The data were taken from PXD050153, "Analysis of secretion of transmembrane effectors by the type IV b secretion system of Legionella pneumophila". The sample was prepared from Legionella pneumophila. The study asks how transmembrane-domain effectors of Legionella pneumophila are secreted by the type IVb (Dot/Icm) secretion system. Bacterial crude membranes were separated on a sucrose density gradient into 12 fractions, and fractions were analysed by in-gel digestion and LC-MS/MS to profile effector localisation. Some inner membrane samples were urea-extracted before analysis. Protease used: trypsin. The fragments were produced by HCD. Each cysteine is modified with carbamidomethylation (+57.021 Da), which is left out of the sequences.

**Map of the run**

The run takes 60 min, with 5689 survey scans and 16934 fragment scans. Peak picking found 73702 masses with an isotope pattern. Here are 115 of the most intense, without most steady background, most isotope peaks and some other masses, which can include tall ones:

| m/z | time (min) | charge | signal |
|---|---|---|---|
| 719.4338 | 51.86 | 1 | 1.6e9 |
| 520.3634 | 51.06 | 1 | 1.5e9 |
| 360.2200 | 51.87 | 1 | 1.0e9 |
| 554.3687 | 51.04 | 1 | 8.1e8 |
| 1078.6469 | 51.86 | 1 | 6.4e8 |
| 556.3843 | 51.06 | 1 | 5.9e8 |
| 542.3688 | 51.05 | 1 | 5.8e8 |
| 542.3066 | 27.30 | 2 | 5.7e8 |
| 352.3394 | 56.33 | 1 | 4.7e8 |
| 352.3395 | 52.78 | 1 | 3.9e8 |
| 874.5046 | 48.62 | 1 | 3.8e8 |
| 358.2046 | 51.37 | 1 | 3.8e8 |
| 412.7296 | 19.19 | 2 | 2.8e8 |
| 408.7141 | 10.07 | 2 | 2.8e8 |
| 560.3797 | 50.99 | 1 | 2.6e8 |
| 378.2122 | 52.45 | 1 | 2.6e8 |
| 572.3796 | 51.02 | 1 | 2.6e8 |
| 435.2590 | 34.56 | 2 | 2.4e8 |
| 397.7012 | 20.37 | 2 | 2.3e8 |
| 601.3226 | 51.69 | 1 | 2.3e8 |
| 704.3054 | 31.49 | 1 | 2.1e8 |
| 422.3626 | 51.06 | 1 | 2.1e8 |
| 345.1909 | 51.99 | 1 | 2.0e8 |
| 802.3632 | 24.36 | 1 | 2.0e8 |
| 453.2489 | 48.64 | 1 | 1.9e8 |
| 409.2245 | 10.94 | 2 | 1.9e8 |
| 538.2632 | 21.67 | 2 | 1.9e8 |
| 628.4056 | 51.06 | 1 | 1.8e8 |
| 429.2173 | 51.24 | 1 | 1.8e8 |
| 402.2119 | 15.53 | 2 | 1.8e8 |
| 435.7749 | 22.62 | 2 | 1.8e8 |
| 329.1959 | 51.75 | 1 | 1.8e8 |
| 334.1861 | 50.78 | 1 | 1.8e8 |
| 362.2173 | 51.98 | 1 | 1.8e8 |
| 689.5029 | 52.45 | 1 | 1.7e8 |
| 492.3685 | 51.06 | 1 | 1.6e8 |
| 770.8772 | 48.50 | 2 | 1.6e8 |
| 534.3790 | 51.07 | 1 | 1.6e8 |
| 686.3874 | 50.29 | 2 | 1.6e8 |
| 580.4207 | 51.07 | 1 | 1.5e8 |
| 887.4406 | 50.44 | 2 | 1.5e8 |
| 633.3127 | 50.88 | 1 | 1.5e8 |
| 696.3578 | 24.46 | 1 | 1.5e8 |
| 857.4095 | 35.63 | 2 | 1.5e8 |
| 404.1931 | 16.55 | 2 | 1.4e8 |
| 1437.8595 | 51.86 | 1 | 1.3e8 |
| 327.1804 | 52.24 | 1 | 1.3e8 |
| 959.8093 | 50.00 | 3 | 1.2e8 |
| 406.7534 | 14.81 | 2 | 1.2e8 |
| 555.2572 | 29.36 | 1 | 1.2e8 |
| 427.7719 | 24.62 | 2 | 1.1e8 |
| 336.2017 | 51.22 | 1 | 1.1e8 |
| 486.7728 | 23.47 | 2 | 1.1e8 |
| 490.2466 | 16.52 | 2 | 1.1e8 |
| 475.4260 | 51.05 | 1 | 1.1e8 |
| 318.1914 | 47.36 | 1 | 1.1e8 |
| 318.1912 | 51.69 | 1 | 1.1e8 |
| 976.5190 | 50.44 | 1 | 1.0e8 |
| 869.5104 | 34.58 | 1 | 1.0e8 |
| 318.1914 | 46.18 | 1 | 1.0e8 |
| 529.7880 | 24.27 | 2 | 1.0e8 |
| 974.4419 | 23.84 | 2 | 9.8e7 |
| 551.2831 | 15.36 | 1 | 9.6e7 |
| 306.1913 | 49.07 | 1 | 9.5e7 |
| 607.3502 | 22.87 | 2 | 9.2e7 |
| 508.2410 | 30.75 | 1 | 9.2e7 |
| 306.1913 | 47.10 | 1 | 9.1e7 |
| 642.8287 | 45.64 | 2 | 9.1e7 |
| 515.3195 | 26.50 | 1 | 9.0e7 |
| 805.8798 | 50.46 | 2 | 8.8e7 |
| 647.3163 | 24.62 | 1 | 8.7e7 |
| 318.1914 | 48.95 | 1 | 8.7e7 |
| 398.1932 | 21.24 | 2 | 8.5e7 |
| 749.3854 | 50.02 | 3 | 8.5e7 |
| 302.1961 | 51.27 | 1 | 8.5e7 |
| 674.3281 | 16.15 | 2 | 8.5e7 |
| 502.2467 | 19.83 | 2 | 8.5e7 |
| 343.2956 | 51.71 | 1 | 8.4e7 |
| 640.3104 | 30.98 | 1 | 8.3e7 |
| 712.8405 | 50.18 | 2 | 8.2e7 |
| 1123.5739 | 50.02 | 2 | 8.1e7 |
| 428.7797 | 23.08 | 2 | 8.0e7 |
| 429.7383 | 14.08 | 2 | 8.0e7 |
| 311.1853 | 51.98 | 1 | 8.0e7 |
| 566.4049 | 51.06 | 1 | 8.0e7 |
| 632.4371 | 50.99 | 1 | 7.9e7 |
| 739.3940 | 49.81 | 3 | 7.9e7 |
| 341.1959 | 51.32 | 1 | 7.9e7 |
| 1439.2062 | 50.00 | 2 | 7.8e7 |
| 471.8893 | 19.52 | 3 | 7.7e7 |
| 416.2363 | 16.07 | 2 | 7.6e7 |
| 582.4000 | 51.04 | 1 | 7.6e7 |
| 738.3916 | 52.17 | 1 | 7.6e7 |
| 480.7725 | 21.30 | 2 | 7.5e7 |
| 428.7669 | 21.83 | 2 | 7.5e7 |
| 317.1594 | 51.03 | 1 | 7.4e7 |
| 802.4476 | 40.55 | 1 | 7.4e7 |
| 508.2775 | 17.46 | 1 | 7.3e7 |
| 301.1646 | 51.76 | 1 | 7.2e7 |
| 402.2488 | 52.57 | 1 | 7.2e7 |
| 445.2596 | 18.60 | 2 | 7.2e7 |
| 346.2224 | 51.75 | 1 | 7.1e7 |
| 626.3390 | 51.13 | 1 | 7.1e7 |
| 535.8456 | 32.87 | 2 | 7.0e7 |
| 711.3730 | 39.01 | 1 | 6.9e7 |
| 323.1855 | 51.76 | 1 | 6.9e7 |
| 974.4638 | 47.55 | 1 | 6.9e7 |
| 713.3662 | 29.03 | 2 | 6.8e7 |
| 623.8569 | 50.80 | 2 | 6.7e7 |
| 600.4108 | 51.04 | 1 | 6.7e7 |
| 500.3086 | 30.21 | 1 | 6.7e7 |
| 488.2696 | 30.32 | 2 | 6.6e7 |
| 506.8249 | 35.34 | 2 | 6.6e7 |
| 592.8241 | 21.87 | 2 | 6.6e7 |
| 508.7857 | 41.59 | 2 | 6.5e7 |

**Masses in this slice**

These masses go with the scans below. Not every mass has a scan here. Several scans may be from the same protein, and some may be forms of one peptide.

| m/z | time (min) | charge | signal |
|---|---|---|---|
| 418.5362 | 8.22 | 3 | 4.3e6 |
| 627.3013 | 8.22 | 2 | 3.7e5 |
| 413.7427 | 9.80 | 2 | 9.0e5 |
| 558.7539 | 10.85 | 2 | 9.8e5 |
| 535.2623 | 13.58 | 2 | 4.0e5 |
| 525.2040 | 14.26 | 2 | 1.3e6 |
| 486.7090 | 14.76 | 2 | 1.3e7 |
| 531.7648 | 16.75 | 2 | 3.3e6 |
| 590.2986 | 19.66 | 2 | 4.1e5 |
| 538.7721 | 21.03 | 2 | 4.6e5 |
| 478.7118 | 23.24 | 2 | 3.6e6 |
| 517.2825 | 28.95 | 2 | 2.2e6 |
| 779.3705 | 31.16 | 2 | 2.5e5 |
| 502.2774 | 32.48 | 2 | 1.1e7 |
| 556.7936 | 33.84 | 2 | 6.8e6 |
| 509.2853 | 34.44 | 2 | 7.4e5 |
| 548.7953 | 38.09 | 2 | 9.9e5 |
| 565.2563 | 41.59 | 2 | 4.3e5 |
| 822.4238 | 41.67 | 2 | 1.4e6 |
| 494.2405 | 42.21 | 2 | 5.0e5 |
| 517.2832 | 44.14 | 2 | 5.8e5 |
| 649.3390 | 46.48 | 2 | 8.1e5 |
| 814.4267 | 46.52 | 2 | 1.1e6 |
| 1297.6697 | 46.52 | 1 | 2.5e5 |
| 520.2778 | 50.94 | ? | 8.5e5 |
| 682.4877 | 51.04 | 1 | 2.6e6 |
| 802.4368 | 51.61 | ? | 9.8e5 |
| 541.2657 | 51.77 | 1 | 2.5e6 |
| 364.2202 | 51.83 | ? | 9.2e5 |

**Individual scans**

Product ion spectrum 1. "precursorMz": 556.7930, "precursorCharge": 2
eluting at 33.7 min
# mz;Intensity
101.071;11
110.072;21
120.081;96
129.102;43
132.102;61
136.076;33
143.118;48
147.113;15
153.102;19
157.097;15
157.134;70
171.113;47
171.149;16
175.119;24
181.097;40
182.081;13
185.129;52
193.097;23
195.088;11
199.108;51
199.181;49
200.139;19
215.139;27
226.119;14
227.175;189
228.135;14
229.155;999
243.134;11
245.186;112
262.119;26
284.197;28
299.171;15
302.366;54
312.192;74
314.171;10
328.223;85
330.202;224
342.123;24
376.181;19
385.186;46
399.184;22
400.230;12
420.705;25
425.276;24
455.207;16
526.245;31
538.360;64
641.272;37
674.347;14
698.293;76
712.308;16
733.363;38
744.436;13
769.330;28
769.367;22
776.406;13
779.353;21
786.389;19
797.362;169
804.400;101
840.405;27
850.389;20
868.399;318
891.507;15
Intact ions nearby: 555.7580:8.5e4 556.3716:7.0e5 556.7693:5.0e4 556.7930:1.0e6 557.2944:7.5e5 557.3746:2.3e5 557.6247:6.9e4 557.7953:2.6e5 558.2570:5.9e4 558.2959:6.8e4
Proposed sequence: GHM[Oxidation]LADGVAIL - 99%
From: NADH-quinone oxidoreductase subunit D (nuoD, Q5ZRU1)
Marked peaks: [(110.072, "H immonium"), (132.102, "y_1"), (195.088, "b_2"), (227.175, "y_2-H2O"), (228.135, "internal GVA"), (245.186, "y_2"), (284.197, "internal VAI"), (342.123, "b_3"), (399.184, "b_8++"), (455.207, "b_4"), (526.245, "b_5"), (641.272, "b_6"), (698.293, "b_7"), (733.363, "b_8-CH4SO"), (769.367, "a_8"), (779.353, "b_8-H2O"), (797.362, "b_8"), (804.400, "b_9-CH4SO"), (840.405, "a_9"), (850.389, "b_9-H2O"), (868.399, "b_9")]

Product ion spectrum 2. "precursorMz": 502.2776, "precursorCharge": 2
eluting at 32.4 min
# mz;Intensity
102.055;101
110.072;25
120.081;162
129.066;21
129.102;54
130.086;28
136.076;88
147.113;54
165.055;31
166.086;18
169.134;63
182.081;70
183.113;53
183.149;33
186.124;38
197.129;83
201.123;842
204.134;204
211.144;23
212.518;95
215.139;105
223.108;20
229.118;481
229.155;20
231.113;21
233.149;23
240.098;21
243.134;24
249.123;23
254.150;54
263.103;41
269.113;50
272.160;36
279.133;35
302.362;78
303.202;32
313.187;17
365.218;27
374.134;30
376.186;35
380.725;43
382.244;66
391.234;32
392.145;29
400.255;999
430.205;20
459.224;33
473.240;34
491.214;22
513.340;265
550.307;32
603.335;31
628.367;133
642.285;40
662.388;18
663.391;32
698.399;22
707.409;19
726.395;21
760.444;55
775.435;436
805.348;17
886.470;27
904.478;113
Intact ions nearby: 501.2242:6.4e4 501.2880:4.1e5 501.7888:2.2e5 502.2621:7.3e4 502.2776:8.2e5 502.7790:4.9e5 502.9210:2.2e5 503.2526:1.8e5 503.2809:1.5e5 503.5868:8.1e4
Proposed sequence: VEFDIPVGK - 99%
From: NADH-quinone oxidoreductase subunit D (nuoD, Q5ZRU1)
Marked peaks: [(102.055, "E immonium"), (120.081, "F immonium"), (129.102, "y_1-H2O"), (130.086, "y_1-NH3"), (147.113, "y_1"), (169.134, "internal PV-CO"), (183.149, "internal IP-CO"), (186.124, "y_2-H2O"), (197.129, "internal PV"), (201.123, "a_2"), (204.134, "y_2"), (211.144, "internal IP"), (229.118, "b_2"), (254.150, "internal PVG"), (263.103, "internal FD"), (303.202, "y_3"), (374.134, "internal EFD-H2O"), (376.186, "b_3"), (382.244, "y_4-H2O"), (392.145, "internal EFD"), (400.255, "y_4"), (473.240, "internal FDIP"), (491.214, "b_4"), (513.340, "y_5"), (628.367, "y_6"), (775.435, "y_7"), (886.470, "y_8-H2O"), (904.478, "y_8")]

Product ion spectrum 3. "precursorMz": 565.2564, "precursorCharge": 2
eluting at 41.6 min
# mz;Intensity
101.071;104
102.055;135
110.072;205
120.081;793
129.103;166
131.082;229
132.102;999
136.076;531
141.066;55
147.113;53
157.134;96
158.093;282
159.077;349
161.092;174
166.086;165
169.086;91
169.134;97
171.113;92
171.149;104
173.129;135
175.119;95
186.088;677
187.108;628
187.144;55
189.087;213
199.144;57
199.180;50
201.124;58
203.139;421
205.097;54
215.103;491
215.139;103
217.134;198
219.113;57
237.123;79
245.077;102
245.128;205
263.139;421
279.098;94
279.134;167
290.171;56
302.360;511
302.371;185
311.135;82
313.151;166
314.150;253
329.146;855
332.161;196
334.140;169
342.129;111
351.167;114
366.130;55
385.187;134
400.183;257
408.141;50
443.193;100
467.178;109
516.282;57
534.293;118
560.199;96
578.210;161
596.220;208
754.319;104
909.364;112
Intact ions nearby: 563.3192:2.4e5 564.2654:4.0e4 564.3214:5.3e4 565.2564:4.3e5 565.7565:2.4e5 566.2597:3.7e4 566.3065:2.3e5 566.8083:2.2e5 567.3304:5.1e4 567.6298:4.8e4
Proposed sequence: TSYDEPFSAL - 99%
From: Elongation factor G (fusA, Q5ZYP6)
Marked peaks: [(102.055, "E immonium"), (120.081, "F immonium"), (132.102, "y_1"), (136.076, "Y immonium"), (161.092, "a_2"), (189.087, "b_2"), (203.139, "y_2"), (290.171, "y_3"), (314.150, "internal PFS-H2O"), (332.161, "internal PFS"), (334.140, "b_3-H2O"), (342.129, "internal DEP"), (366.130, "internal SYD"), (408.141, "internal YDE"), (467.178, "b_4"), (516.282, "y_5-H2O"), (534.293, "y_5"), (578.210, "b_5-H2O"), (596.220, "b_5"), (909.364, "b_8-H2O")]

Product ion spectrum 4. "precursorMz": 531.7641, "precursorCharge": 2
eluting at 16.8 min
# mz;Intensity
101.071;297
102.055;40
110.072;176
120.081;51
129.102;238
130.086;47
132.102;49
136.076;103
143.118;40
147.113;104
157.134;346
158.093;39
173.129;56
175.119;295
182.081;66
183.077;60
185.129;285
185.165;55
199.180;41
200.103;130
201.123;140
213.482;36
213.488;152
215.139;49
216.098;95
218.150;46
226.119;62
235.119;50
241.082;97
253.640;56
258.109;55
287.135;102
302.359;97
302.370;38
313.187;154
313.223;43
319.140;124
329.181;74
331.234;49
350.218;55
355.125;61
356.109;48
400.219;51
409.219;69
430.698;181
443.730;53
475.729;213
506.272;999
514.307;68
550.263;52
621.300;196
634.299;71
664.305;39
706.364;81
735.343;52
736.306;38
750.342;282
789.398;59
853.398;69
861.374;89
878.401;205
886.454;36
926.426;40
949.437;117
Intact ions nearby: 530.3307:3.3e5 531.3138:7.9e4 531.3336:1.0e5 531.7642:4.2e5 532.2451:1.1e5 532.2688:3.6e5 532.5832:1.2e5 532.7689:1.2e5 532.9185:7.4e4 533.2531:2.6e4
Proposed sequence: LAQEDPSFR - 99%
From: Elongation factor G (fusA, Q5ZYP6)
Marked peaks: [(101.071, "Q immonium"), (102.055, "E immonium"), (120.081, "F immonium"), (157.134, "a_2"), (158.093, "y_1-NH3"), (175.119, "y_1"), (185.129, "b_2"), (200.103, "internal AQ"), (253.640, "y_4++"), (258.109, "internal QE"), (313.187, "b_3"), (409.219, "y_3"), (430.698, "y_7-H2O++"), (506.272, "y_4"), (621.300, "y_5"), (750.342, "y_6"), (861.374, "y_7-NH3"), (878.401, "y_7"), (949.437, "y_8")]

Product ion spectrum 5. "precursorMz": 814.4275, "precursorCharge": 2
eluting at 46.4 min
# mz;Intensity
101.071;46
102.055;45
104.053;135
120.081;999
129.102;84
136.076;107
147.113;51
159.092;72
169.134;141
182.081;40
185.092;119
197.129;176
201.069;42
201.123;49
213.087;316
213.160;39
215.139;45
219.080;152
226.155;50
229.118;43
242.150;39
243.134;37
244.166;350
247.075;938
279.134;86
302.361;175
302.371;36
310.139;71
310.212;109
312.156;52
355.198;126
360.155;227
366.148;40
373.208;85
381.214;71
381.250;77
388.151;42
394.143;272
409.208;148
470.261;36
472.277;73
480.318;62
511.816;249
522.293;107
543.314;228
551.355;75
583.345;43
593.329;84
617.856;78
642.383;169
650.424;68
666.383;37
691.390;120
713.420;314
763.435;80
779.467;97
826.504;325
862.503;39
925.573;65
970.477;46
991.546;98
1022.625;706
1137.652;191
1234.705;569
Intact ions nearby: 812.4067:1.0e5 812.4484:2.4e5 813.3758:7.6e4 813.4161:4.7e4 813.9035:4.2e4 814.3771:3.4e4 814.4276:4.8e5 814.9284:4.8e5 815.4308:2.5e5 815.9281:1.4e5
Proposed sequence: MDFPDPVIAVAVEPK - 99%
From: Elongation factor G (fusA, Q5ZYP6)
Marked peaks: [(102.055, "E immonium"), (104.053, "M immonium"), (120.081, "F immonium"), (129.102, "y_1-H2O"), (147.113, "y_1"), (169.134, "internal PV-CO"), (185.092, "internal PD-CO"), (197.129, "internal PV"), (201.123, "internal VE-CO"), (213.087, "internal PD"), (213.160, "internal VI"), (219.080, "a_2"), (226.155, "y_2-H2O"), (229.118, "internal VE"), (242.150, "internal AVA"), (244.166, "y_2"), (247.075, "b_2"), (310.139, "internal PDP"), (310.212, "internal PVI"), (312.156, "internal DPV"), (355.198, "y_3-H2O"), (360.155, "internal DFP"), (366.148, "a_3"), (373.208, "y_3"), (381.250, "internal PVIA"), (394.143, "b_3"), (409.208, "internal PDPV"), (472.277, "y_4"), (480.318, "internal PVIAV"), (511.816, "y_10++"), (522.293, "internal PDPVI"), (543.314, "y_5"), (551.355, "internal PVIAVA"), (593.329, "internal PDPVIA"), (617.856, "y_12++"), (642.383, "y_6"), (691.390, "y_13++"), (713.420, "y_7"), (826.504, "y_8"), (925.573, "y_9"), (1022.625, "y_10"), (1137.652, "y_11"), (1234.705, "y_12")]

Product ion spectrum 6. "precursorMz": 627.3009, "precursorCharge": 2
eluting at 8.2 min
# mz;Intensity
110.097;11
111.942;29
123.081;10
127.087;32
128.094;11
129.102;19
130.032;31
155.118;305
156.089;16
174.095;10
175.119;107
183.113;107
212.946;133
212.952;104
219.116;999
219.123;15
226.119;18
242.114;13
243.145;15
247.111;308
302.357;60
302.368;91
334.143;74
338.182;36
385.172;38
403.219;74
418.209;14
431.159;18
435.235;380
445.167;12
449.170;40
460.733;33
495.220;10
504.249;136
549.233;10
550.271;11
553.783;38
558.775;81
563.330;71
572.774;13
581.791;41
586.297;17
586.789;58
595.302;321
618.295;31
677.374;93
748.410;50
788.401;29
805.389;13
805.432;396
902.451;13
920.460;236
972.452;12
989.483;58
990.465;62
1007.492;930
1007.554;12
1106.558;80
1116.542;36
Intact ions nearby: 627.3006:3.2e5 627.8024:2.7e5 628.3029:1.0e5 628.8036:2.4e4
Proposed sequence: M[Oxidation]VSDGANKPYR - 99%
From: NADH-quinone oxidoreductase subunit D (nuoD, Q5ZRU1)
Marked peaks: [(175.119, "y_1"), (183.113, "b_2-CH4SO"), (219.116, "a_2"), (243.145, "internal NK"), (247.111, "b_2"), (334.143, "b_3"), (338.182, "y_2"), (385.172, "b_4-CH4SO"), (403.219, "y_7++"), (418.209, "y_3-NH3"), (431.159, "b_4-H2O"), (435.235, "y_3"), (449.170, "b_4"), (460.733, "y_8++"), (504.249, "y_9++"), (553.783, "y_10++"), (563.330, "y_4"), (595.302, "precursor-CH4SO++"), (618.295, "precursor-H2O++"), (677.374, "y_5"), (748.410, "y_6"), (788.401, "y_7-NH3"), (805.432, "y_7"), (902.451, "y_8-H2O"), (920.460, "y_8"), (989.483, "y_9-H2O"), (990.465, "y_9-NH3"), (1007.492, "y_9"), (1106.558, "y_10")]

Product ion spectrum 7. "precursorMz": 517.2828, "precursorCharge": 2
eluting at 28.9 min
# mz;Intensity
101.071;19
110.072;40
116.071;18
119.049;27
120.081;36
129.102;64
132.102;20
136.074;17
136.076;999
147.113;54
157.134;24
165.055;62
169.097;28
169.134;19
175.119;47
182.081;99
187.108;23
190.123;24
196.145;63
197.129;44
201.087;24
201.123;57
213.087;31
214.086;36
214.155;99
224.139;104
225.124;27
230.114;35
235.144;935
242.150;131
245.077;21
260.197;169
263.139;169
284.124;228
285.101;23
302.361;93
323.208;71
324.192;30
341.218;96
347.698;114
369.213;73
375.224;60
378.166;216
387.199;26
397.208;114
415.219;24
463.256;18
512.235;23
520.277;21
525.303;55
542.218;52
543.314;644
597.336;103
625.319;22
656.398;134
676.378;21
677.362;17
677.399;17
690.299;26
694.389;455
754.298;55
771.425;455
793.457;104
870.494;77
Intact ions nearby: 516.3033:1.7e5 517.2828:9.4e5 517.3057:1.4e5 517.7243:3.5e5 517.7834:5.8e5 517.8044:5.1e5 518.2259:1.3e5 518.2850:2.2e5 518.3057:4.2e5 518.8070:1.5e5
Proposed sequence: YVDIPADLK - 99%
From: Elongation factor G (fusA, Q5ZYP6)
Marked peaks: [(129.102, "y_1-H2O"), (136.076, "Y immonium"), (147.113, "y_1"), (169.097, "internal PA"), (235.144, "a_2"), (260.197, "y_2"), (263.139, "b_2"), (284.124, "internal PAD"), (375.224, "y_3"), (378.166, "b_3"), (397.208, "internal DIPA"), (525.303, "y_5-H2O"), (543.314, "y_5"), (656.398, "y_6"), (771.425, "y_7"), (870.494, "y_8")]

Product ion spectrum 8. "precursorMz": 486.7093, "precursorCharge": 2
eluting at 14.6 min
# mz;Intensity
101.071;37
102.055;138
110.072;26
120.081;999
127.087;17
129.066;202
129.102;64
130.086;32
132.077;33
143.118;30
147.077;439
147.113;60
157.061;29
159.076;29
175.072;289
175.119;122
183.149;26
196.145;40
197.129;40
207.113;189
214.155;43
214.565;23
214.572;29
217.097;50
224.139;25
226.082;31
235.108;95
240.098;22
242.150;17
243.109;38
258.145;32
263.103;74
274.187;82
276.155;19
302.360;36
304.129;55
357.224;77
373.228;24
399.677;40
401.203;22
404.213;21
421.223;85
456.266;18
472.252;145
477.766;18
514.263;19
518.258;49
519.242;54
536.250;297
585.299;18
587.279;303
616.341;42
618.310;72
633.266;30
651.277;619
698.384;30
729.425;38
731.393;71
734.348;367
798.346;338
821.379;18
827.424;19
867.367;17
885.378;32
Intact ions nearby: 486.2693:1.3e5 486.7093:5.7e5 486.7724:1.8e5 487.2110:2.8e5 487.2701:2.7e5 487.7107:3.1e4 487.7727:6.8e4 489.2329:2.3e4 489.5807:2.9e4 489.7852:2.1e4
Proposed sequence: SSFDDM[Oxidation]VR - 99%
From: NADH-quinone oxidoreductase subunit D (nuoD, Q5ZRU1)
Marked peaks: [(120.081, "F immonium"), (147.077, "a_2"), (157.061, "b_2-H2O"), (175.072, "b_2"), (175.119, "y_1"), (207.113, "internal SF-CO"), (217.097, "internal SF-H2O"), (235.108, "internal SF"), (263.103, "internal FD"), (274.187, "y_2"), (304.129, "b_3-H2O"), (357.224, "y_3-CH4SO"), (399.677, "y_6++"), (421.223, "y_3"), (472.252, "y_4-CH4SO"), (536.250, "y_4"), (587.279, "y_5-CH4SO"), (633.266, "y_5-H2O"), (651.277, "y_5"), (734.348, "y_6-CH4SO"), (798.346, "y_6"), (821.379, "y_7-CH4SO"), (867.367, "y_7-H2O"), (885.378, "y_7")]

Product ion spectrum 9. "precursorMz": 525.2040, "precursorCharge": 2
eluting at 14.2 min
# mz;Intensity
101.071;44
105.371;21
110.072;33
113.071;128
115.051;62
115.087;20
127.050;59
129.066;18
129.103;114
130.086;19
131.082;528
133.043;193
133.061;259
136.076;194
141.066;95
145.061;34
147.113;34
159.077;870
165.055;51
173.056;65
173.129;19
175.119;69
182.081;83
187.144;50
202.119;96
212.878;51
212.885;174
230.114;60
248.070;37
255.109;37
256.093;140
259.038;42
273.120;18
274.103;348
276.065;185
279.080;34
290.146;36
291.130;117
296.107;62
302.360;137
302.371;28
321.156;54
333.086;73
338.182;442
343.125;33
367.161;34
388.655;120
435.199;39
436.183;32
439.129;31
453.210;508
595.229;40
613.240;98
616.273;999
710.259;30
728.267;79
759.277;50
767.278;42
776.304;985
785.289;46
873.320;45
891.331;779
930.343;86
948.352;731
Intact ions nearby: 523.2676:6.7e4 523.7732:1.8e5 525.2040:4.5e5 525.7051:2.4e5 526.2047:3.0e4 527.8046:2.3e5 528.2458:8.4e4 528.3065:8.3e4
Proposed sequence: TGDCYDRY - 99%
From: NADH-quinone oxidoreductase subunit D (nuoD, Q5ZRU1)
Marked peaks: [(131.082, "a_2"), (133.043, "C(cam) immonium"), (136.076, "Y immonium"), (141.066, "b_2-H2O"), (145.061, "internal GD-CO"), (159.077, "b_2"), (173.056, "internal GD"), (182.081, "y_1"), (248.070, "internal DC-CO"), (256.093, "b_3-H2O"), (274.103, "b_3"), (276.065, "internal DC"), (321.156, "y_2-NH3"), (333.086, "internal GDC"), (338.182, "y_2"), (388.655, "y_5++"), (435.199, "y_3-H2O"), (436.183, "y_3-NH3"), (439.129, "internal DCY"), (453.210, "y_3"), (595.229, "internal CYDR"), (616.273, "y_4"), (759.277, "y_5-NH3"), (776.304, "y_5"), (873.320, "y_6-H2O"), (891.331, "y_6"), (930.343, "y_7-H2O"), (948.352, "y_7")]

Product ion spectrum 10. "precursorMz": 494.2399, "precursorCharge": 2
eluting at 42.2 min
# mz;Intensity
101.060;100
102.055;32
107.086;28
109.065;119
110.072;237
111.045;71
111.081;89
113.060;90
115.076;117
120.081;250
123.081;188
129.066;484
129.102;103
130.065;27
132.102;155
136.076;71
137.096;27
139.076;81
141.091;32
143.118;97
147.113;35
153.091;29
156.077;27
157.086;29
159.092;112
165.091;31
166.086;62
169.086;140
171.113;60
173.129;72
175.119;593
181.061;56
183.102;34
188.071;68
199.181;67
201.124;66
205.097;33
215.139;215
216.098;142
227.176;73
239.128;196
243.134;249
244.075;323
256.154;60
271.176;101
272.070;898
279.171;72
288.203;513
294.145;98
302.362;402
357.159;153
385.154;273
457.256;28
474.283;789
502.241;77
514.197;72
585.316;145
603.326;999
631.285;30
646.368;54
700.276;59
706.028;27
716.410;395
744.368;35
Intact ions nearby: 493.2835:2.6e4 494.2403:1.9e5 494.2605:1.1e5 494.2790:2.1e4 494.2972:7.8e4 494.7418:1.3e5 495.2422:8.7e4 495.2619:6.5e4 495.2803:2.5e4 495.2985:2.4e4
Proposed sequence: [Gln->pyro-Glu]-QCIEWLR - 99%
From: NADH-quinone oxidoreductase subunit D (nuoD, Q5ZRU1)
Marked peaks: [(102.055, "E immonium"), (159.092, "W immonium"), (175.119, "y_1"), (215.139, "internal IE-CO"), (243.134, "internal IE"), (244.075, "a_2"), (271.176, "y_2-NH3"), (272.070, "b_2"), (288.203, "y_2"), (357.159, "a_3"), (385.154, "b_3"), (457.256, "y_3-NH3"), (474.283, "y_3"), (514.197, "b_4"), (585.316, "y_4-H2O"), (603.326, "y_4"), (700.276, "b_5"), (716.410, "y_5")]

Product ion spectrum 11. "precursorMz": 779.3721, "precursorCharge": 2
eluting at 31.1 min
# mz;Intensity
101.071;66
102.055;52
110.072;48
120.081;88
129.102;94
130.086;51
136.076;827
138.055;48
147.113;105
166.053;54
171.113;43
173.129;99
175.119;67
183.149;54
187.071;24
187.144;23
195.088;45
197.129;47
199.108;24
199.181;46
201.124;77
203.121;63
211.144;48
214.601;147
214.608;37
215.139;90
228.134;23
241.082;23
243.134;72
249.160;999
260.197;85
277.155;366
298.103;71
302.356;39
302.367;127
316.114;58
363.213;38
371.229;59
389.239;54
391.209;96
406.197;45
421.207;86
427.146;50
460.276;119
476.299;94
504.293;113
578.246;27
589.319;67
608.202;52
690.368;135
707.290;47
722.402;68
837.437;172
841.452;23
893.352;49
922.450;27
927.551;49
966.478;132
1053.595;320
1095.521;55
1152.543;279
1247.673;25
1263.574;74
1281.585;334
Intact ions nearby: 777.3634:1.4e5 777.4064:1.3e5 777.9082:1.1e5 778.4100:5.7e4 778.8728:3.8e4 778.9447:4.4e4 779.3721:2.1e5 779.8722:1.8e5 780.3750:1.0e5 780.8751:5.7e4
Proposed sequence: YLEGEEFTEAEIK - 99%
From: Elongation factor G (fusA, Q5ZYP6)
Marked peaks: [(102.055, "E immonium"), (120.081, "F immonium"), (129.102, "y_1-H2O"), (130.086, "y_1-NH3"), (136.076, "Y immonium"), (147.113, "y_1"), (187.071, "internal EG"), (215.139, "internal LE-CO"), (243.134, "internal LE"), (249.160, "a_2"), (260.197, "y_2"), (277.155, "b_2"), (298.103, "internal EGE-H2O"), (316.114, "internal EGE"), (371.229, "y_3-H2O"), (389.239, "y_3"), (406.197, "b_3"), (460.276, "y_4"), (589.319, "y_5"), (690.368, "y_6"), (837.437, "y_7"), (966.478, "y_8"), (1095.521, "y_9"), (1152.543, "y_10"), (1263.574, "y_11-H2O"), (1281.585, "y_11")]

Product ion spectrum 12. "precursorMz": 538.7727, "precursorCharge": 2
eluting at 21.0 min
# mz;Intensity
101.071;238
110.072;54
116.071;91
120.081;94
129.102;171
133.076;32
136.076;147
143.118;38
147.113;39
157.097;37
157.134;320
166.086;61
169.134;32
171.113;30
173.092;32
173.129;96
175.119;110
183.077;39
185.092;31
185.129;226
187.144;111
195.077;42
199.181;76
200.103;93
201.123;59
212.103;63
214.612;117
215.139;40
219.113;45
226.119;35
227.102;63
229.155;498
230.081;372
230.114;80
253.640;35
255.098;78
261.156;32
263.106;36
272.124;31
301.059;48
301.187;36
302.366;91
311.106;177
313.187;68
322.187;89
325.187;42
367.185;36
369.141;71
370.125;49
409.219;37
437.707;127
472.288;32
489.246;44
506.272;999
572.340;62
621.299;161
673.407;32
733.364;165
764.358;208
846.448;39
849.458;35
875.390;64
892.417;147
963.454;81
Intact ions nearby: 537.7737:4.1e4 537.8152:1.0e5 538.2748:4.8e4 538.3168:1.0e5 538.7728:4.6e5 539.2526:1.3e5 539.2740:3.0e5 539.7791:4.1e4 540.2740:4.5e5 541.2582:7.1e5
Relative to scan 4, this peptide measures about 14.02 Da heavier. The peaks in common include that scan's b_2, b_3, y_1, y_3, y_4, y_4++ and y_5. Moved by the same mass: scan 4's y_6 to 764.358, y_7 to 892.417, y_8 to 963.454.
Proposed sequence: LAQE[Methyl]DPSFR - 90%
From: Elongation factor G (fusA, Q5ZYP6)
Marked peaks: [(101.071, "Q immonium"), (120.081, "F immonium"), (157.097, "internal PS-CO"), (157.134, "a_2"), (175.119, "y_1"), (185.092, "internal PS"), (185.129, "b_2"), (200.103, "internal AQ"), (253.640, "y_4++"), (272.124, "internal QE[Methyl]"), (313.187, "b_3"), (322.187, "y_2"), (409.219, "y_3"), (437.707, "y_7-H2O++"), (489.246, "y_4-NH3"), (506.272, "y_4"), (621.299, "y_5"), (764.358, "y_6"), (875.390, "y_7-NH3"), (892.417, "y_7"), (963.454, "y_8")]

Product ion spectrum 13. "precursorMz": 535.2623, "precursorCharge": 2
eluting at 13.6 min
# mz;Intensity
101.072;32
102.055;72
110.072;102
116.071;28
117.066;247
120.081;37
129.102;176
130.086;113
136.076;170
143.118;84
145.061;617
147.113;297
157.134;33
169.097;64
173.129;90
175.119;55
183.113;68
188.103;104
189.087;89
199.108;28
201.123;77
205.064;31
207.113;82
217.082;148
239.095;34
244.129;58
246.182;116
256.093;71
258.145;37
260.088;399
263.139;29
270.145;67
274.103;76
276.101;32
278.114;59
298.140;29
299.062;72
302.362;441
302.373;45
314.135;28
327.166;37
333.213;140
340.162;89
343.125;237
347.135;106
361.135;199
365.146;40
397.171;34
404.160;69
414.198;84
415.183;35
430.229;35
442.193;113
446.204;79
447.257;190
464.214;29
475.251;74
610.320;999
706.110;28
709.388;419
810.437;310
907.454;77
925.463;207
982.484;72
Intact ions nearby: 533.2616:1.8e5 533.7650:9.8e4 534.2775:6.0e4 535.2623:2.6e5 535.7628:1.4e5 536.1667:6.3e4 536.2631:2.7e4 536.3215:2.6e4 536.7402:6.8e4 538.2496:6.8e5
Proposed sequence: SGDTVYNSVK - 99%
From: Elongation factor G (fusA, Q5ZYP6)
Marked peaks: [(117.066, "a_2"), (129.102, "y_1-H2O"), (130.086, "y_1-NH3"), (136.076, "Y immonium"), (145.061, "b_2"), (147.113, "y_1"), (173.129, "internal TV-CO"), (183.113, "internal TV-H2O"), (189.087, "internal DT-CO"), (201.123, "internal TV"), (217.082, "internal DT"), (246.182, "y_2"), (256.093, "internal GDT-H2O"), (260.088, "b_3"), (263.139, "internal VY"), (274.103, "internal GDT"), (278.114, "internal YN"), (333.213, "y_3"), (343.125, "b_4-H2O"), (347.135, "internal YNS-H2O"), (361.135, "b_4"), (365.146, "internal YNS"), (430.229, "y_4-NH3"), (442.193, "b_5-H2O"), (447.257, "y_4"), (464.214, "internal VYNS"), (610.320, "y_5"), (709.388, "y_6"), (810.437, "y_7"), (907.454, "y_8-H2O"), (925.463, "y_8"), (982.484, "y_9")]

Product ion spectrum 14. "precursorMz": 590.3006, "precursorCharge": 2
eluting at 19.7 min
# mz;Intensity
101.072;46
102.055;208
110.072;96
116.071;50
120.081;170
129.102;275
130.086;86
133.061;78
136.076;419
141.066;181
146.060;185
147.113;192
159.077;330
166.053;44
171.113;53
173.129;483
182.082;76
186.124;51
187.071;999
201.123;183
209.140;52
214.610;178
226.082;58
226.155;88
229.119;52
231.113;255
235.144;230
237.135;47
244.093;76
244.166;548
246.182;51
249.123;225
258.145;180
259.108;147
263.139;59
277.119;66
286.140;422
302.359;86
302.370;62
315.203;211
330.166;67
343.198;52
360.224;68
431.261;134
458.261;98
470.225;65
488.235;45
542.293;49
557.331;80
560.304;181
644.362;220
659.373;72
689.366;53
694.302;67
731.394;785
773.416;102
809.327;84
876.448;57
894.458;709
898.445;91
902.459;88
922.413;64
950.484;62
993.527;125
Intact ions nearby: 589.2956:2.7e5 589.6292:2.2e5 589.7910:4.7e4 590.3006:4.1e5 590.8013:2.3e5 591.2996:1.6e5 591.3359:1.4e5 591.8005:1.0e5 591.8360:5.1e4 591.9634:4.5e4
Proposed sequence: GEVYSSVE[Methyl]APK - 90%
From: NADH-quinone oxidoreductase subunit D (nuoD, Q5ZRU1)
Marked peaks: [(102.055, "E immonium"), (129.102, "y_1-H2O"), (130.086, "y_1-NH3"), (136.076, "Y immonium"), (147.113, "y_1"), (159.077, "a_2"), (187.071, "b_2"), (201.123, "internal EV-CO"), (226.155, "y_2-H2O"), (229.119, "internal EV"), (235.144, "internal VY-CO"), (244.166, "y_2"), (258.145, "a_3"), (263.139, "internal VY"), (286.140, "b_3"), (315.203, "y_3"), (330.166, "internal SVE[Methyl]"), (458.261, "y_4"), (557.331, "y_5"), (644.362, "y_6"), (731.394, "y_7"), (876.448, "y_8-H2O"), (894.458, "y_8"), (993.527, "y_9")]

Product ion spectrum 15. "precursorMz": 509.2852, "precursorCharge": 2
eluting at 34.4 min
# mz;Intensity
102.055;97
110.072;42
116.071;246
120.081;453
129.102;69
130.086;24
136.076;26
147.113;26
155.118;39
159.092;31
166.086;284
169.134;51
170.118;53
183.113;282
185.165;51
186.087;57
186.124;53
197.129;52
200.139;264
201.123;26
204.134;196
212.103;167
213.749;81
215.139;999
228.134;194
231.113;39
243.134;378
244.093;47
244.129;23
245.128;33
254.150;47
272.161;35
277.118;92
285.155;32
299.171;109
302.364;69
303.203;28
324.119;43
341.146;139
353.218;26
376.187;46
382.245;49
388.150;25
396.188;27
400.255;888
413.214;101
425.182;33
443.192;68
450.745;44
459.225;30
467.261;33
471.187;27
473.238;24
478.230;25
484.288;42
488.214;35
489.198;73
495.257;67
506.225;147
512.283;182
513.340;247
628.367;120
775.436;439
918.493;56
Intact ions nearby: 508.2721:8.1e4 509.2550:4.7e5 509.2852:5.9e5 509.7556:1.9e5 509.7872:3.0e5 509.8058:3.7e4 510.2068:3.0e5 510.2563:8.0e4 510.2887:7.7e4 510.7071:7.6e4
Against scan 2, this peptide measures about 14.02 Da heavier. Shared peaks include that scan's y_1, y_2, y_3, y_4, y_5, y_6 and y_7. Moved by the same mass: scan 2's b_2 to 243.134, y_8 to 918.493.
Proposed sequence: VE[Methyl]FDIPVGK - 90%
From: NADH-quinone oxidoreductase subunit D (nuoD, Q5ZRU1)
Marked peaks: [(120.081, "F immonium"), (129.102, "y_1-H2O"), (130.086, "y_1-NH3"), (147.113, "y_1"), (169.134, "internal PV-CO"), (186.124, "y_2-H2O"), (197.129, "internal PV"), (204.134, "y_2"), (215.139, "a_2"), (243.134, "b_2"), (254.150, "internal PVG"), (303.203, "y_3"), (376.187, "internal FDI"), (382.245, "y_4-H2O"), (400.255, "y_4"), (450.745, "y_8-H2O++"), (473.238, "internal FDIP"), (513.340, "y_5"), (628.367, "y_6"), (775.436, "y_7"), (918.493, "y_8")]

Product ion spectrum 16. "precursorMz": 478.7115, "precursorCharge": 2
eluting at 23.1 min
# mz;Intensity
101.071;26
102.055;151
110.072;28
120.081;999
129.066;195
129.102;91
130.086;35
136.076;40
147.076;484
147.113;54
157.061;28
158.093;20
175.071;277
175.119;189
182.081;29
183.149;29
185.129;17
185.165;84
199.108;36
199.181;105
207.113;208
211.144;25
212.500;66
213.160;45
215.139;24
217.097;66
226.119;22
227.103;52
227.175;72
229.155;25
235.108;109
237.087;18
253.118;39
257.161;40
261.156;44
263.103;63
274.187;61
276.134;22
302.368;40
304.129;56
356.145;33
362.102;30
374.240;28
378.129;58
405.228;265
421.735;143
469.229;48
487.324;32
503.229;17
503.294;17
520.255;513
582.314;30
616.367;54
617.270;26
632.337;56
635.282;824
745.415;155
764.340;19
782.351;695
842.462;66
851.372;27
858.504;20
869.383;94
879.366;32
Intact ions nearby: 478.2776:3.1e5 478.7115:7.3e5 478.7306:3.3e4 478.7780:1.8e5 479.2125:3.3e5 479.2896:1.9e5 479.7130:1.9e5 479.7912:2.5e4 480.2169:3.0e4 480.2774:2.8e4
Compared with scan 8, this peptide measures about 16.00 Da lighter. Shared peaks include scan 8's b_2, y_1 and y_2. Moved by the same mass: scan 8's y_3 to 405.228, y_4 to 520.255, y_5 to 635.282, y_6 to 782.351, y_7 to 869.383.
Proposed sequence: SSFDDMVR - 99%
From: NADH-quinone oxidoreductase subunit D (nuoD, Q5ZRU1)
Marked peaks: [(120.081, "F immonium"), (147.076, "a_2"), (157.061, "b_2-H2O"), (158.093, "y_1-NH3"), (175.071, "b_2"), (175.119, "y_1"), (207.113, "internal SF-CO"), (217.097, "internal SF-H2O"), (235.108, "internal SF"), (257.161, "y_2-NH3"), (263.103, "internal FD"), (274.187, "y_2"), (304.129, "b_3-H2O"), (362.102, "internal DDM"), (378.129, "internal FDD"), (405.228, "y_3"), (503.229, "y_4-NH3"), (520.255, "y_4"), (617.270, "y_5-H2O"), (635.282, "y_5"), (764.340, "y_6-H2O"), (782.351, "y_6"), (851.372, "y_7-H2O"), (869.383, "y_7")]

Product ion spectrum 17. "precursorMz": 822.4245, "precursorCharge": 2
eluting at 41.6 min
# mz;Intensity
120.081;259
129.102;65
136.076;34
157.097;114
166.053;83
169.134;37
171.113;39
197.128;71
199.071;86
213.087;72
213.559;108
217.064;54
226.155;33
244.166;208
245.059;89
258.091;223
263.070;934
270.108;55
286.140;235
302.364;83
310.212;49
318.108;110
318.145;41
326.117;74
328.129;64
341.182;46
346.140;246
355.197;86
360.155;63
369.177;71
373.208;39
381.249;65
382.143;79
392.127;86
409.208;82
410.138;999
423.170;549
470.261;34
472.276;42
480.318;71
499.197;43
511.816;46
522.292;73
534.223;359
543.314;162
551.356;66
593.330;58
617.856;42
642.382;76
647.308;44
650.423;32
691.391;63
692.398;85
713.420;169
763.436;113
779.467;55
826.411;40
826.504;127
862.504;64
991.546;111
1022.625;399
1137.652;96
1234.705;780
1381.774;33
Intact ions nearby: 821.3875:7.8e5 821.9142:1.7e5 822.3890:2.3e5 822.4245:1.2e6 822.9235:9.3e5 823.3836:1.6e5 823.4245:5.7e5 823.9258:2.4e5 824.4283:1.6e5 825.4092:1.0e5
Compared with scan 5, this peptide measures about 15.99 Da heavier. Shared peaks include that scan's y_7, y_8, y_10, y_10++, y_11, y_12, y_12++ and y_13++. Shifted by that mass: that scan's b_2 to 263.070, b_3 to 410.138.
Proposed sequence: M[Oxidation]DFPDPVIAVAVEPK - 99%
From: Elongation factor G (fusA, Q5ZYP6)
Marked peaks: [(120.081, "F immonium"), (129.102, "y_1-H2O"), (169.134, "internal PV-CO"), (171.113, "internal AV"), (197.128, "internal PV"), (199.071, "b_2-CH4SO"), (213.087, "internal PD"), (226.155, "y_2-H2O"), (244.166, "y_2"), (245.059, "b_2-H2O"), (263.070, "b_2"), (310.212, "internal PVI"), (346.140, "b_3-CH4SO"), (355.197, "y_3-H2O"), (360.155, "internal DFP"), (373.208, "y_3"), (381.249, "internal PVIA"), (382.143, "a_3"), (392.127, "b_3-H2O"), (409.208, "internal PDPV"), (410.138, "b_3"), (472.276, "y_4"), (480.318, "internal PVIAV"), (511.816, "y_10++"), (522.292, "internal PDPVI"), (543.314, "y_5"), (551.356, "internal PVIAVA"), (593.330, "internal PDPVIA"), (617.856, "y_12++"), (642.382, "y_6"), (691.391, "y_13++"), (713.420, "y_7"), (826.504, "y_8"), (1022.625, "y_10"), (1137.652, "y_11"), (1234.705, "y_12"), (1381.774, "y_13")]

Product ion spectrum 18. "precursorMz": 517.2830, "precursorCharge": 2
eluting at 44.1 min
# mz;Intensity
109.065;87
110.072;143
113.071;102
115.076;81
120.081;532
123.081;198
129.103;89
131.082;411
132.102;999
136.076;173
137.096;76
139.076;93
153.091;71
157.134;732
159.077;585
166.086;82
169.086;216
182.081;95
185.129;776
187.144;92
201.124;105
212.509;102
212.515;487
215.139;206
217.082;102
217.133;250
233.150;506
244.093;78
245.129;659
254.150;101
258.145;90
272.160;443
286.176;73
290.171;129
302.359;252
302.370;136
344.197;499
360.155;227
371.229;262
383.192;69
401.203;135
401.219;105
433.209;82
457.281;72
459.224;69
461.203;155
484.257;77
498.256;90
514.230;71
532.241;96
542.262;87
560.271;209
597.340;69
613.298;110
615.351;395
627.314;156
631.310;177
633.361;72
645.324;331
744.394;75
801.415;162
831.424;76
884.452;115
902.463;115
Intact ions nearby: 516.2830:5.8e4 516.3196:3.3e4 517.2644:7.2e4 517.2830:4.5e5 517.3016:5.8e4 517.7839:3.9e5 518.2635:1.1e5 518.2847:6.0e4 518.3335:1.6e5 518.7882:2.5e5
Proposed sequence: IATDPFVGTL - 99%
From: Elongation factor G (fusA, Q5ZYP6)
Marked peaks: [(120.081, "F immonium"), (131.082, "internal GT-CO"), (132.102, "y_1"), (157.134, "a_2"), (159.077, "internal GT"), (185.129, "b_2"), (215.139, "y_2-H2O"), (217.082, "internal TD"), (217.133, "internal PF-CO"), (233.150, "y_2"), (245.129, "internal PF"), (258.145, "internal VGT"), (272.160, "y_3-H2O"), (286.176, "b_3"), (290.171, "y_3"), (344.197, "internal PFV"), (360.155, "internal DPF"), (371.229, "y_4-H2O"), (383.192, "b_4-H2O"), (401.203, "b_4"), (401.219, "internal PFVG"), (459.224, "internal DPFV"), (461.203, "internal TDPF"), (498.256, "b_5"), (615.351, "y_6-H2O"), (627.314, "b_6-H2O"), (633.361, "y_6"), (645.324, "b_6"), (744.394, "b_7"), (801.415, "b_8"), (831.424, "y_8-H2O"), (884.452, "b_9-H2O"), (902.463, "b_9")]

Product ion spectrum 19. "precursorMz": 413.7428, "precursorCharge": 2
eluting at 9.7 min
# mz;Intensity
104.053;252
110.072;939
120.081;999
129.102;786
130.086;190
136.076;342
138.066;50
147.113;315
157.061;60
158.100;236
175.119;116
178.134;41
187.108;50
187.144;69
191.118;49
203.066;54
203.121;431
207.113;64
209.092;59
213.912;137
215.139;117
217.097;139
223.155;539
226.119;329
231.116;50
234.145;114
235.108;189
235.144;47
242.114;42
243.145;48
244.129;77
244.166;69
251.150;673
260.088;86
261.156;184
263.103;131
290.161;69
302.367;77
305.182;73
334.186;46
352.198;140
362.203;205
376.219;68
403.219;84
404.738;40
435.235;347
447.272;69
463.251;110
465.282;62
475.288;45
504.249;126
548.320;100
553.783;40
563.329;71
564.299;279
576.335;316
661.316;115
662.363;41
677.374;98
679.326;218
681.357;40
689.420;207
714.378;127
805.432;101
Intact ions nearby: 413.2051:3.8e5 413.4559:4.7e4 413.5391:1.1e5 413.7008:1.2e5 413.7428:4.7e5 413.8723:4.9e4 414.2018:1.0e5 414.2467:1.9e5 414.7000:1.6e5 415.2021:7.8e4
Proposed sequence: HLTITNK - 99%
From: Elongation factor G (fusA, Q5ZYP6)
Marked peaks: [(110.072, "H immonium"), (129.102, "y_1-H2O"), (130.086, "y_1-NH3"), (147.113, "y_1"), (223.155, "a_2"), (243.145, "y_2-H2O"), (244.129, "y_2-NH3"), (251.150, "b_2"), (261.156, "y_2"), (334.186, "b_3-H2O"), (352.198, "b_3"), (362.203, "y_3"), (404.738, "precursor-H2O++"), (447.272, "b_4-H2O"), (465.282, "b_4"), (475.288, "y_4"), (548.320, "b_5-H2O"), (576.335, "y_5"), (662.363, "b_6-H2O"), (689.420, "y_6")]

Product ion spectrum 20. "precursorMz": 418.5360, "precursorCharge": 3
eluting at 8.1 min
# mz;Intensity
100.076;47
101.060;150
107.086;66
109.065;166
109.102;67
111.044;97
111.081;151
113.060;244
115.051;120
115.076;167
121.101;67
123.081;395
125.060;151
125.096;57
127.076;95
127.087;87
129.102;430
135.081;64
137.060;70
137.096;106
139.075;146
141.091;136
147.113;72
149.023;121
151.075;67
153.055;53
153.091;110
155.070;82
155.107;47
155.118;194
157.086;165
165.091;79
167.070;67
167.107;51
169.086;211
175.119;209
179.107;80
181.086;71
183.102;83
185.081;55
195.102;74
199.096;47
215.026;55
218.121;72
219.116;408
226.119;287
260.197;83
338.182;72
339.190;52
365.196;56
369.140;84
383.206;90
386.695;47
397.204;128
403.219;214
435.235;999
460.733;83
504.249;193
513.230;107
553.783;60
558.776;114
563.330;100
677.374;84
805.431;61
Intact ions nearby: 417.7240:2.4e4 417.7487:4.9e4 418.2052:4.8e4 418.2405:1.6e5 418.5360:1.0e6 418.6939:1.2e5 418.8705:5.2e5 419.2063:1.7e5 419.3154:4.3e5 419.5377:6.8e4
Same neutral mass as scan 6, at another charge and at about the same time. Shared peaks include scan 6's y_3, y_4, y_5, y_7, y_7++, y_8++, y_9++ and y_10++.
Proposed sequence: M[Oxidation]VSDGANKPYR - 99%
From: NADH-quinone oxidoreductase subunit D (nuoD, Q5ZRU1)
Marked peaks: [(175.119, "y_1"), (218.121, "y_3++"), (219.116, "a_2"), (338.182, "y_2"), (339.190, "y_5++"), (397.204, "precursor-CH4SO+++"), (403.219, "y_7++"), (435.235, "y_3"), (460.733, "y_8++"), (504.249, "y_9++"), (513.230, "b_6-CH4SO"), (553.783, "y_10++"), (563.330, "y_4"), (677.374, "y_5"), (805.431, "y_7")]

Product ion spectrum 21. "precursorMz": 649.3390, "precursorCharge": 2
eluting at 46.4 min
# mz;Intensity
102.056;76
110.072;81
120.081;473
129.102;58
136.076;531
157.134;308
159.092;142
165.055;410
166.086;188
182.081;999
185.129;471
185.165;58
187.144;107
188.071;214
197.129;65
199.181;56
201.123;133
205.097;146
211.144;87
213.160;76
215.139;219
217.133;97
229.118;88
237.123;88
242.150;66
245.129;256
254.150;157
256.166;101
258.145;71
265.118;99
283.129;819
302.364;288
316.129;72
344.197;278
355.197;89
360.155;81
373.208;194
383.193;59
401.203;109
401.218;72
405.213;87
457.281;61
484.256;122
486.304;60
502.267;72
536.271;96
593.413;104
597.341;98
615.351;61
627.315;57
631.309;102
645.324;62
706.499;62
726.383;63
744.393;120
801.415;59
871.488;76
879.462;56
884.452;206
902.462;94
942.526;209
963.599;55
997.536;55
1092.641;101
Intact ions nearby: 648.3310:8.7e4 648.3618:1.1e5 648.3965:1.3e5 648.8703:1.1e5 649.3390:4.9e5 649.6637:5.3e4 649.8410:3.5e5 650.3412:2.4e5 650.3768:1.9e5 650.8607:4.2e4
Against scan 18, this peptide measures about 264.11 Da heavier. Recurring here: scan 18's b_2, b_4, b_6, b_7, b_8 and b_9.
Proposed sequence: IATDPFVGTLTY - 99%
From: Elongation factor G (fusA, Q5ZYP6)
Marked peaks: [(120.081, "F immonium"), (136.076, "Y immonium"), (157.134, "a_2"), (182.081, "y_1"), (185.129, "b_2"), (187.144, "internal TL-CO"), (197.129, "internal TL-H2O"), (215.139, "internal TL"), (217.133, "internal PF-CO"), (245.129, "internal PF"), (258.145, "internal VGT"), (265.118, "y_2-H2O"), (283.129, "y_2"), (344.197, "internal PFV"), (360.155, "internal DPF"), (373.208, "a_4"), (383.193, "b_4-H2O"), (401.203, "b_4"), (401.218, "internal PFVG"), (405.213, "internal FVGT"), (502.267, "internal PFVGT"), (536.271, "y_5-H2O"), (615.351, "internal PFVGTL"), (627.315, "b_6-H2O"), (645.324, "b_6"), (726.383, "b_7-H2O"), (744.393, "b_7"), (801.415, "b_8"), (879.462, "y_8-H2O"), (884.452, "b_9-H2O"), (902.462, "b_9"), (997.536, "b_10-H2O")]

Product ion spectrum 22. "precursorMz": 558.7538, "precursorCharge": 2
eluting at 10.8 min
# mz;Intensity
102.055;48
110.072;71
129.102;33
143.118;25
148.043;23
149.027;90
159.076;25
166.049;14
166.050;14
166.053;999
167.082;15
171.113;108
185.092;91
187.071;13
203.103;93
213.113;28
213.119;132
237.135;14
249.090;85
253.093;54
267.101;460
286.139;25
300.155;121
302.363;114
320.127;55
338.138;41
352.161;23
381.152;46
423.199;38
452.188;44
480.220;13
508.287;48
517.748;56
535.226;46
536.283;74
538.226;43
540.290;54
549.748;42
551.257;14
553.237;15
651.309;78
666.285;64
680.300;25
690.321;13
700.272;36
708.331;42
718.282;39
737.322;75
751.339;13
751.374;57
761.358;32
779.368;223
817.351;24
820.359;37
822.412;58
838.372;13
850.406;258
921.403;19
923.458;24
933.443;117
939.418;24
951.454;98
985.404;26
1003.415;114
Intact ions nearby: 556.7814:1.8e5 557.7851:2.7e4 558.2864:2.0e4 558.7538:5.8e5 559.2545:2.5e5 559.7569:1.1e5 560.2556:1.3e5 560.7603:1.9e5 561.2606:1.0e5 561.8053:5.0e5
Proposed sequence: IGEVHDGAATM[Oxidation] - 99%
From: Elongation factor G (fusA, Q5ZYP6)
Marked peaks: [(102.055, "E immonium"), (110.072, "H immonium"), (143.118, "a_2"), (148.043, "y_1-H2O"), (159.076, "internal GE-CO"), (166.053, "y_1"), (171.113, "b_2"), (187.071, "internal GE"), (203.103, "y_2-CH4SO"), (237.135, "internal VH"), (249.090, "y_2-H2O"), (253.093, "internal HD"), (267.101, "y_2"), (286.139, "internal GEV"), (300.155, "b_3"), (320.127, "y_3-H2O"), (338.138, "y_3"), (352.161, "internal VHD"), (381.152, "internal HDGA"), (423.199, "internal GEVH"), (508.287, "a_5"), (536.283, "b_5"), (549.748, "precursor-H2O++"), (651.309, "b_6"), (690.321, "b_7-H2O"), (700.272, "y_7-H2O"), (708.331, "b_7"), (718.282, "y_7"), (751.374, "a_8"), (761.358, "b_8-H2O"), (779.368, "b_8"), (817.351, "y_8"), (822.412, "a_9"), (850.406, "b_9"), (923.458, "a_10"), (933.443, "b_10-H2O"), (939.418, "y_10-CH4SO"), (951.454, "b_10"), (985.404, "y_10-H2O"), (1003.415, "y_10")]

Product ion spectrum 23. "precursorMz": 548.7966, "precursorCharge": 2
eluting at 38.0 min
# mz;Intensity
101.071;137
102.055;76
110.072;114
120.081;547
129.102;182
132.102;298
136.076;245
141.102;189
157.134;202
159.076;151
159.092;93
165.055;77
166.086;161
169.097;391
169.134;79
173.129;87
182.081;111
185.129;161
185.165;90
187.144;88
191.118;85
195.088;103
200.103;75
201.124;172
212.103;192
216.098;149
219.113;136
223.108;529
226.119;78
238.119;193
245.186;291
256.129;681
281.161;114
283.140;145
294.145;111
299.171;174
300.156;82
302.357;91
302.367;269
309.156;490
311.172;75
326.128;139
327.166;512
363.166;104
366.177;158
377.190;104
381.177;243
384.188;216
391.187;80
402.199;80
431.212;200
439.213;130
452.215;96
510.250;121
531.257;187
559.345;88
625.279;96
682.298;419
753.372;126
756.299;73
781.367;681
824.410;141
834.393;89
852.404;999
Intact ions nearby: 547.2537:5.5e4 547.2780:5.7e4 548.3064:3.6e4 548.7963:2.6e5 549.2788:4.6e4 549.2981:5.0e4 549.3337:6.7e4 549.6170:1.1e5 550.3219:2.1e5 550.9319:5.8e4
Compared with scan 1, the neutral mass is about 15.99 Da lighter. Shared peaks include that scan's b_2, y_1 and y_2. Shifted by that mass: that scan's b_3 to 326.128, b_4 to 439.213, b_5 to 510.250, b_6 to 625.279, b_7 to 682.298.
Proposed sequence: GHMLADGVAIL - 99%
From: NADH-quinone oxidoreductase subunit D (nuoD, Q5ZRU1)
Marked peaks: [(110.072, "H immonium"), (132.102, "y_1"), (195.088, "b_2"), (245.186, "y_2"), (300.156, "internal LAD"), (326.128, "b_3"), (391.187, "b_8++"), (439.213, "b_4"), (510.250, "b_5"), (625.279, "b_6"), (682.298, "b_7"), (753.372, "a_8"), (781.367, "b_8"), (824.410, "a_9"), (834.393, "b_9-H2O"), (852.404, "b_9")]

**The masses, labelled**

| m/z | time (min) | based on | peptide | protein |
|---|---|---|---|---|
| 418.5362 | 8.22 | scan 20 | M[Oxidation]VSDGANKPYR | nuoD |
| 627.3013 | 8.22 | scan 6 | M[Oxidation]VSDGANKPYR | nuoD |
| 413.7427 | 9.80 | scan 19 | HLTITNK | fusA |
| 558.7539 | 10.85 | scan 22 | IGEVHDGAATM[Oxidation] | fusA |
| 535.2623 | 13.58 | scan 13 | SGDTVYNSVK | fusA |
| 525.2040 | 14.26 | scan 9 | TGDCYDRY | nuoD |
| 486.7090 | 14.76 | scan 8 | SSFDDM[Oxidation]VR | nuoD |
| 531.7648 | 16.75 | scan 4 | LAQEDPSFR | fusA |
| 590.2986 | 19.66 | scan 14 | GEVYSSVE[Methyl]APK | nuoD |
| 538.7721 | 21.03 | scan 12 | LAQE[Methyl]DPSFR | fusA |
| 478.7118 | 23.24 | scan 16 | SSFDDMVR | nuoD |
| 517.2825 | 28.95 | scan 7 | YVDIPADLK | fusA |
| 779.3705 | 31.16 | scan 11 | YLEGEEFTEAEIK | fusA |
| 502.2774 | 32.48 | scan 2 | VEFDIPVGK | nuoD |
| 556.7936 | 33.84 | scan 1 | GHM[Oxidation]LADGVAIL | nuoD |
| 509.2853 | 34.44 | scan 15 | VE[Methyl]FDIPVGK | nuoD |
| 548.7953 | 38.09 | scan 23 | GHMLADGVAIL | nuoD |
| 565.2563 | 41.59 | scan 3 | TSYDEPFSAL | fusA |
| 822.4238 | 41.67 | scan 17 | M[Oxidation]DFPDPVIAVAVEPK | fusA |
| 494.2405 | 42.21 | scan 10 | [Gln->pyro-Glu]-QCIEWLR | nuoD |
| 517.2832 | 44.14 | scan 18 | IATDPFVGTL | fusA |
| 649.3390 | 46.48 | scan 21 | IATDPFVGTLTY | fusA |
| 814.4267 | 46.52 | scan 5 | MDFPDPVIAVAVEPK | fusA |
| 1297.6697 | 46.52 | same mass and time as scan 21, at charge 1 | IATDPFVGTLTY | fusA |
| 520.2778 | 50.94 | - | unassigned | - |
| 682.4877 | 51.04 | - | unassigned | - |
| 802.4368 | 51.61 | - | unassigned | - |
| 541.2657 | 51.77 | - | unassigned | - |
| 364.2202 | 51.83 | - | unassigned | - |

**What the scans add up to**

- Scans 1, 2, 6, 8, 9, 10, 14, 15, 16, 20 and 23: 7 peptides of NADH-quinone oxidoreductase subunit D (nuoD, Q5ZRU1). These scans cover residues 266-282, 298-304, 348-358, 365-375 and 387-405 of its 417 residues.
- Scans 3, 4, 5, 7, 11, 12, 13, 17, 18, 19, 21 and 22: 10 peptides of Elongation factor G (fusA, Q5ZYP6). These scans cover residues 38-48, 202-210, 235-247, 252-258, 307-316, 320-331, 341-350, 405-419 and 434-442 of its 694 residues.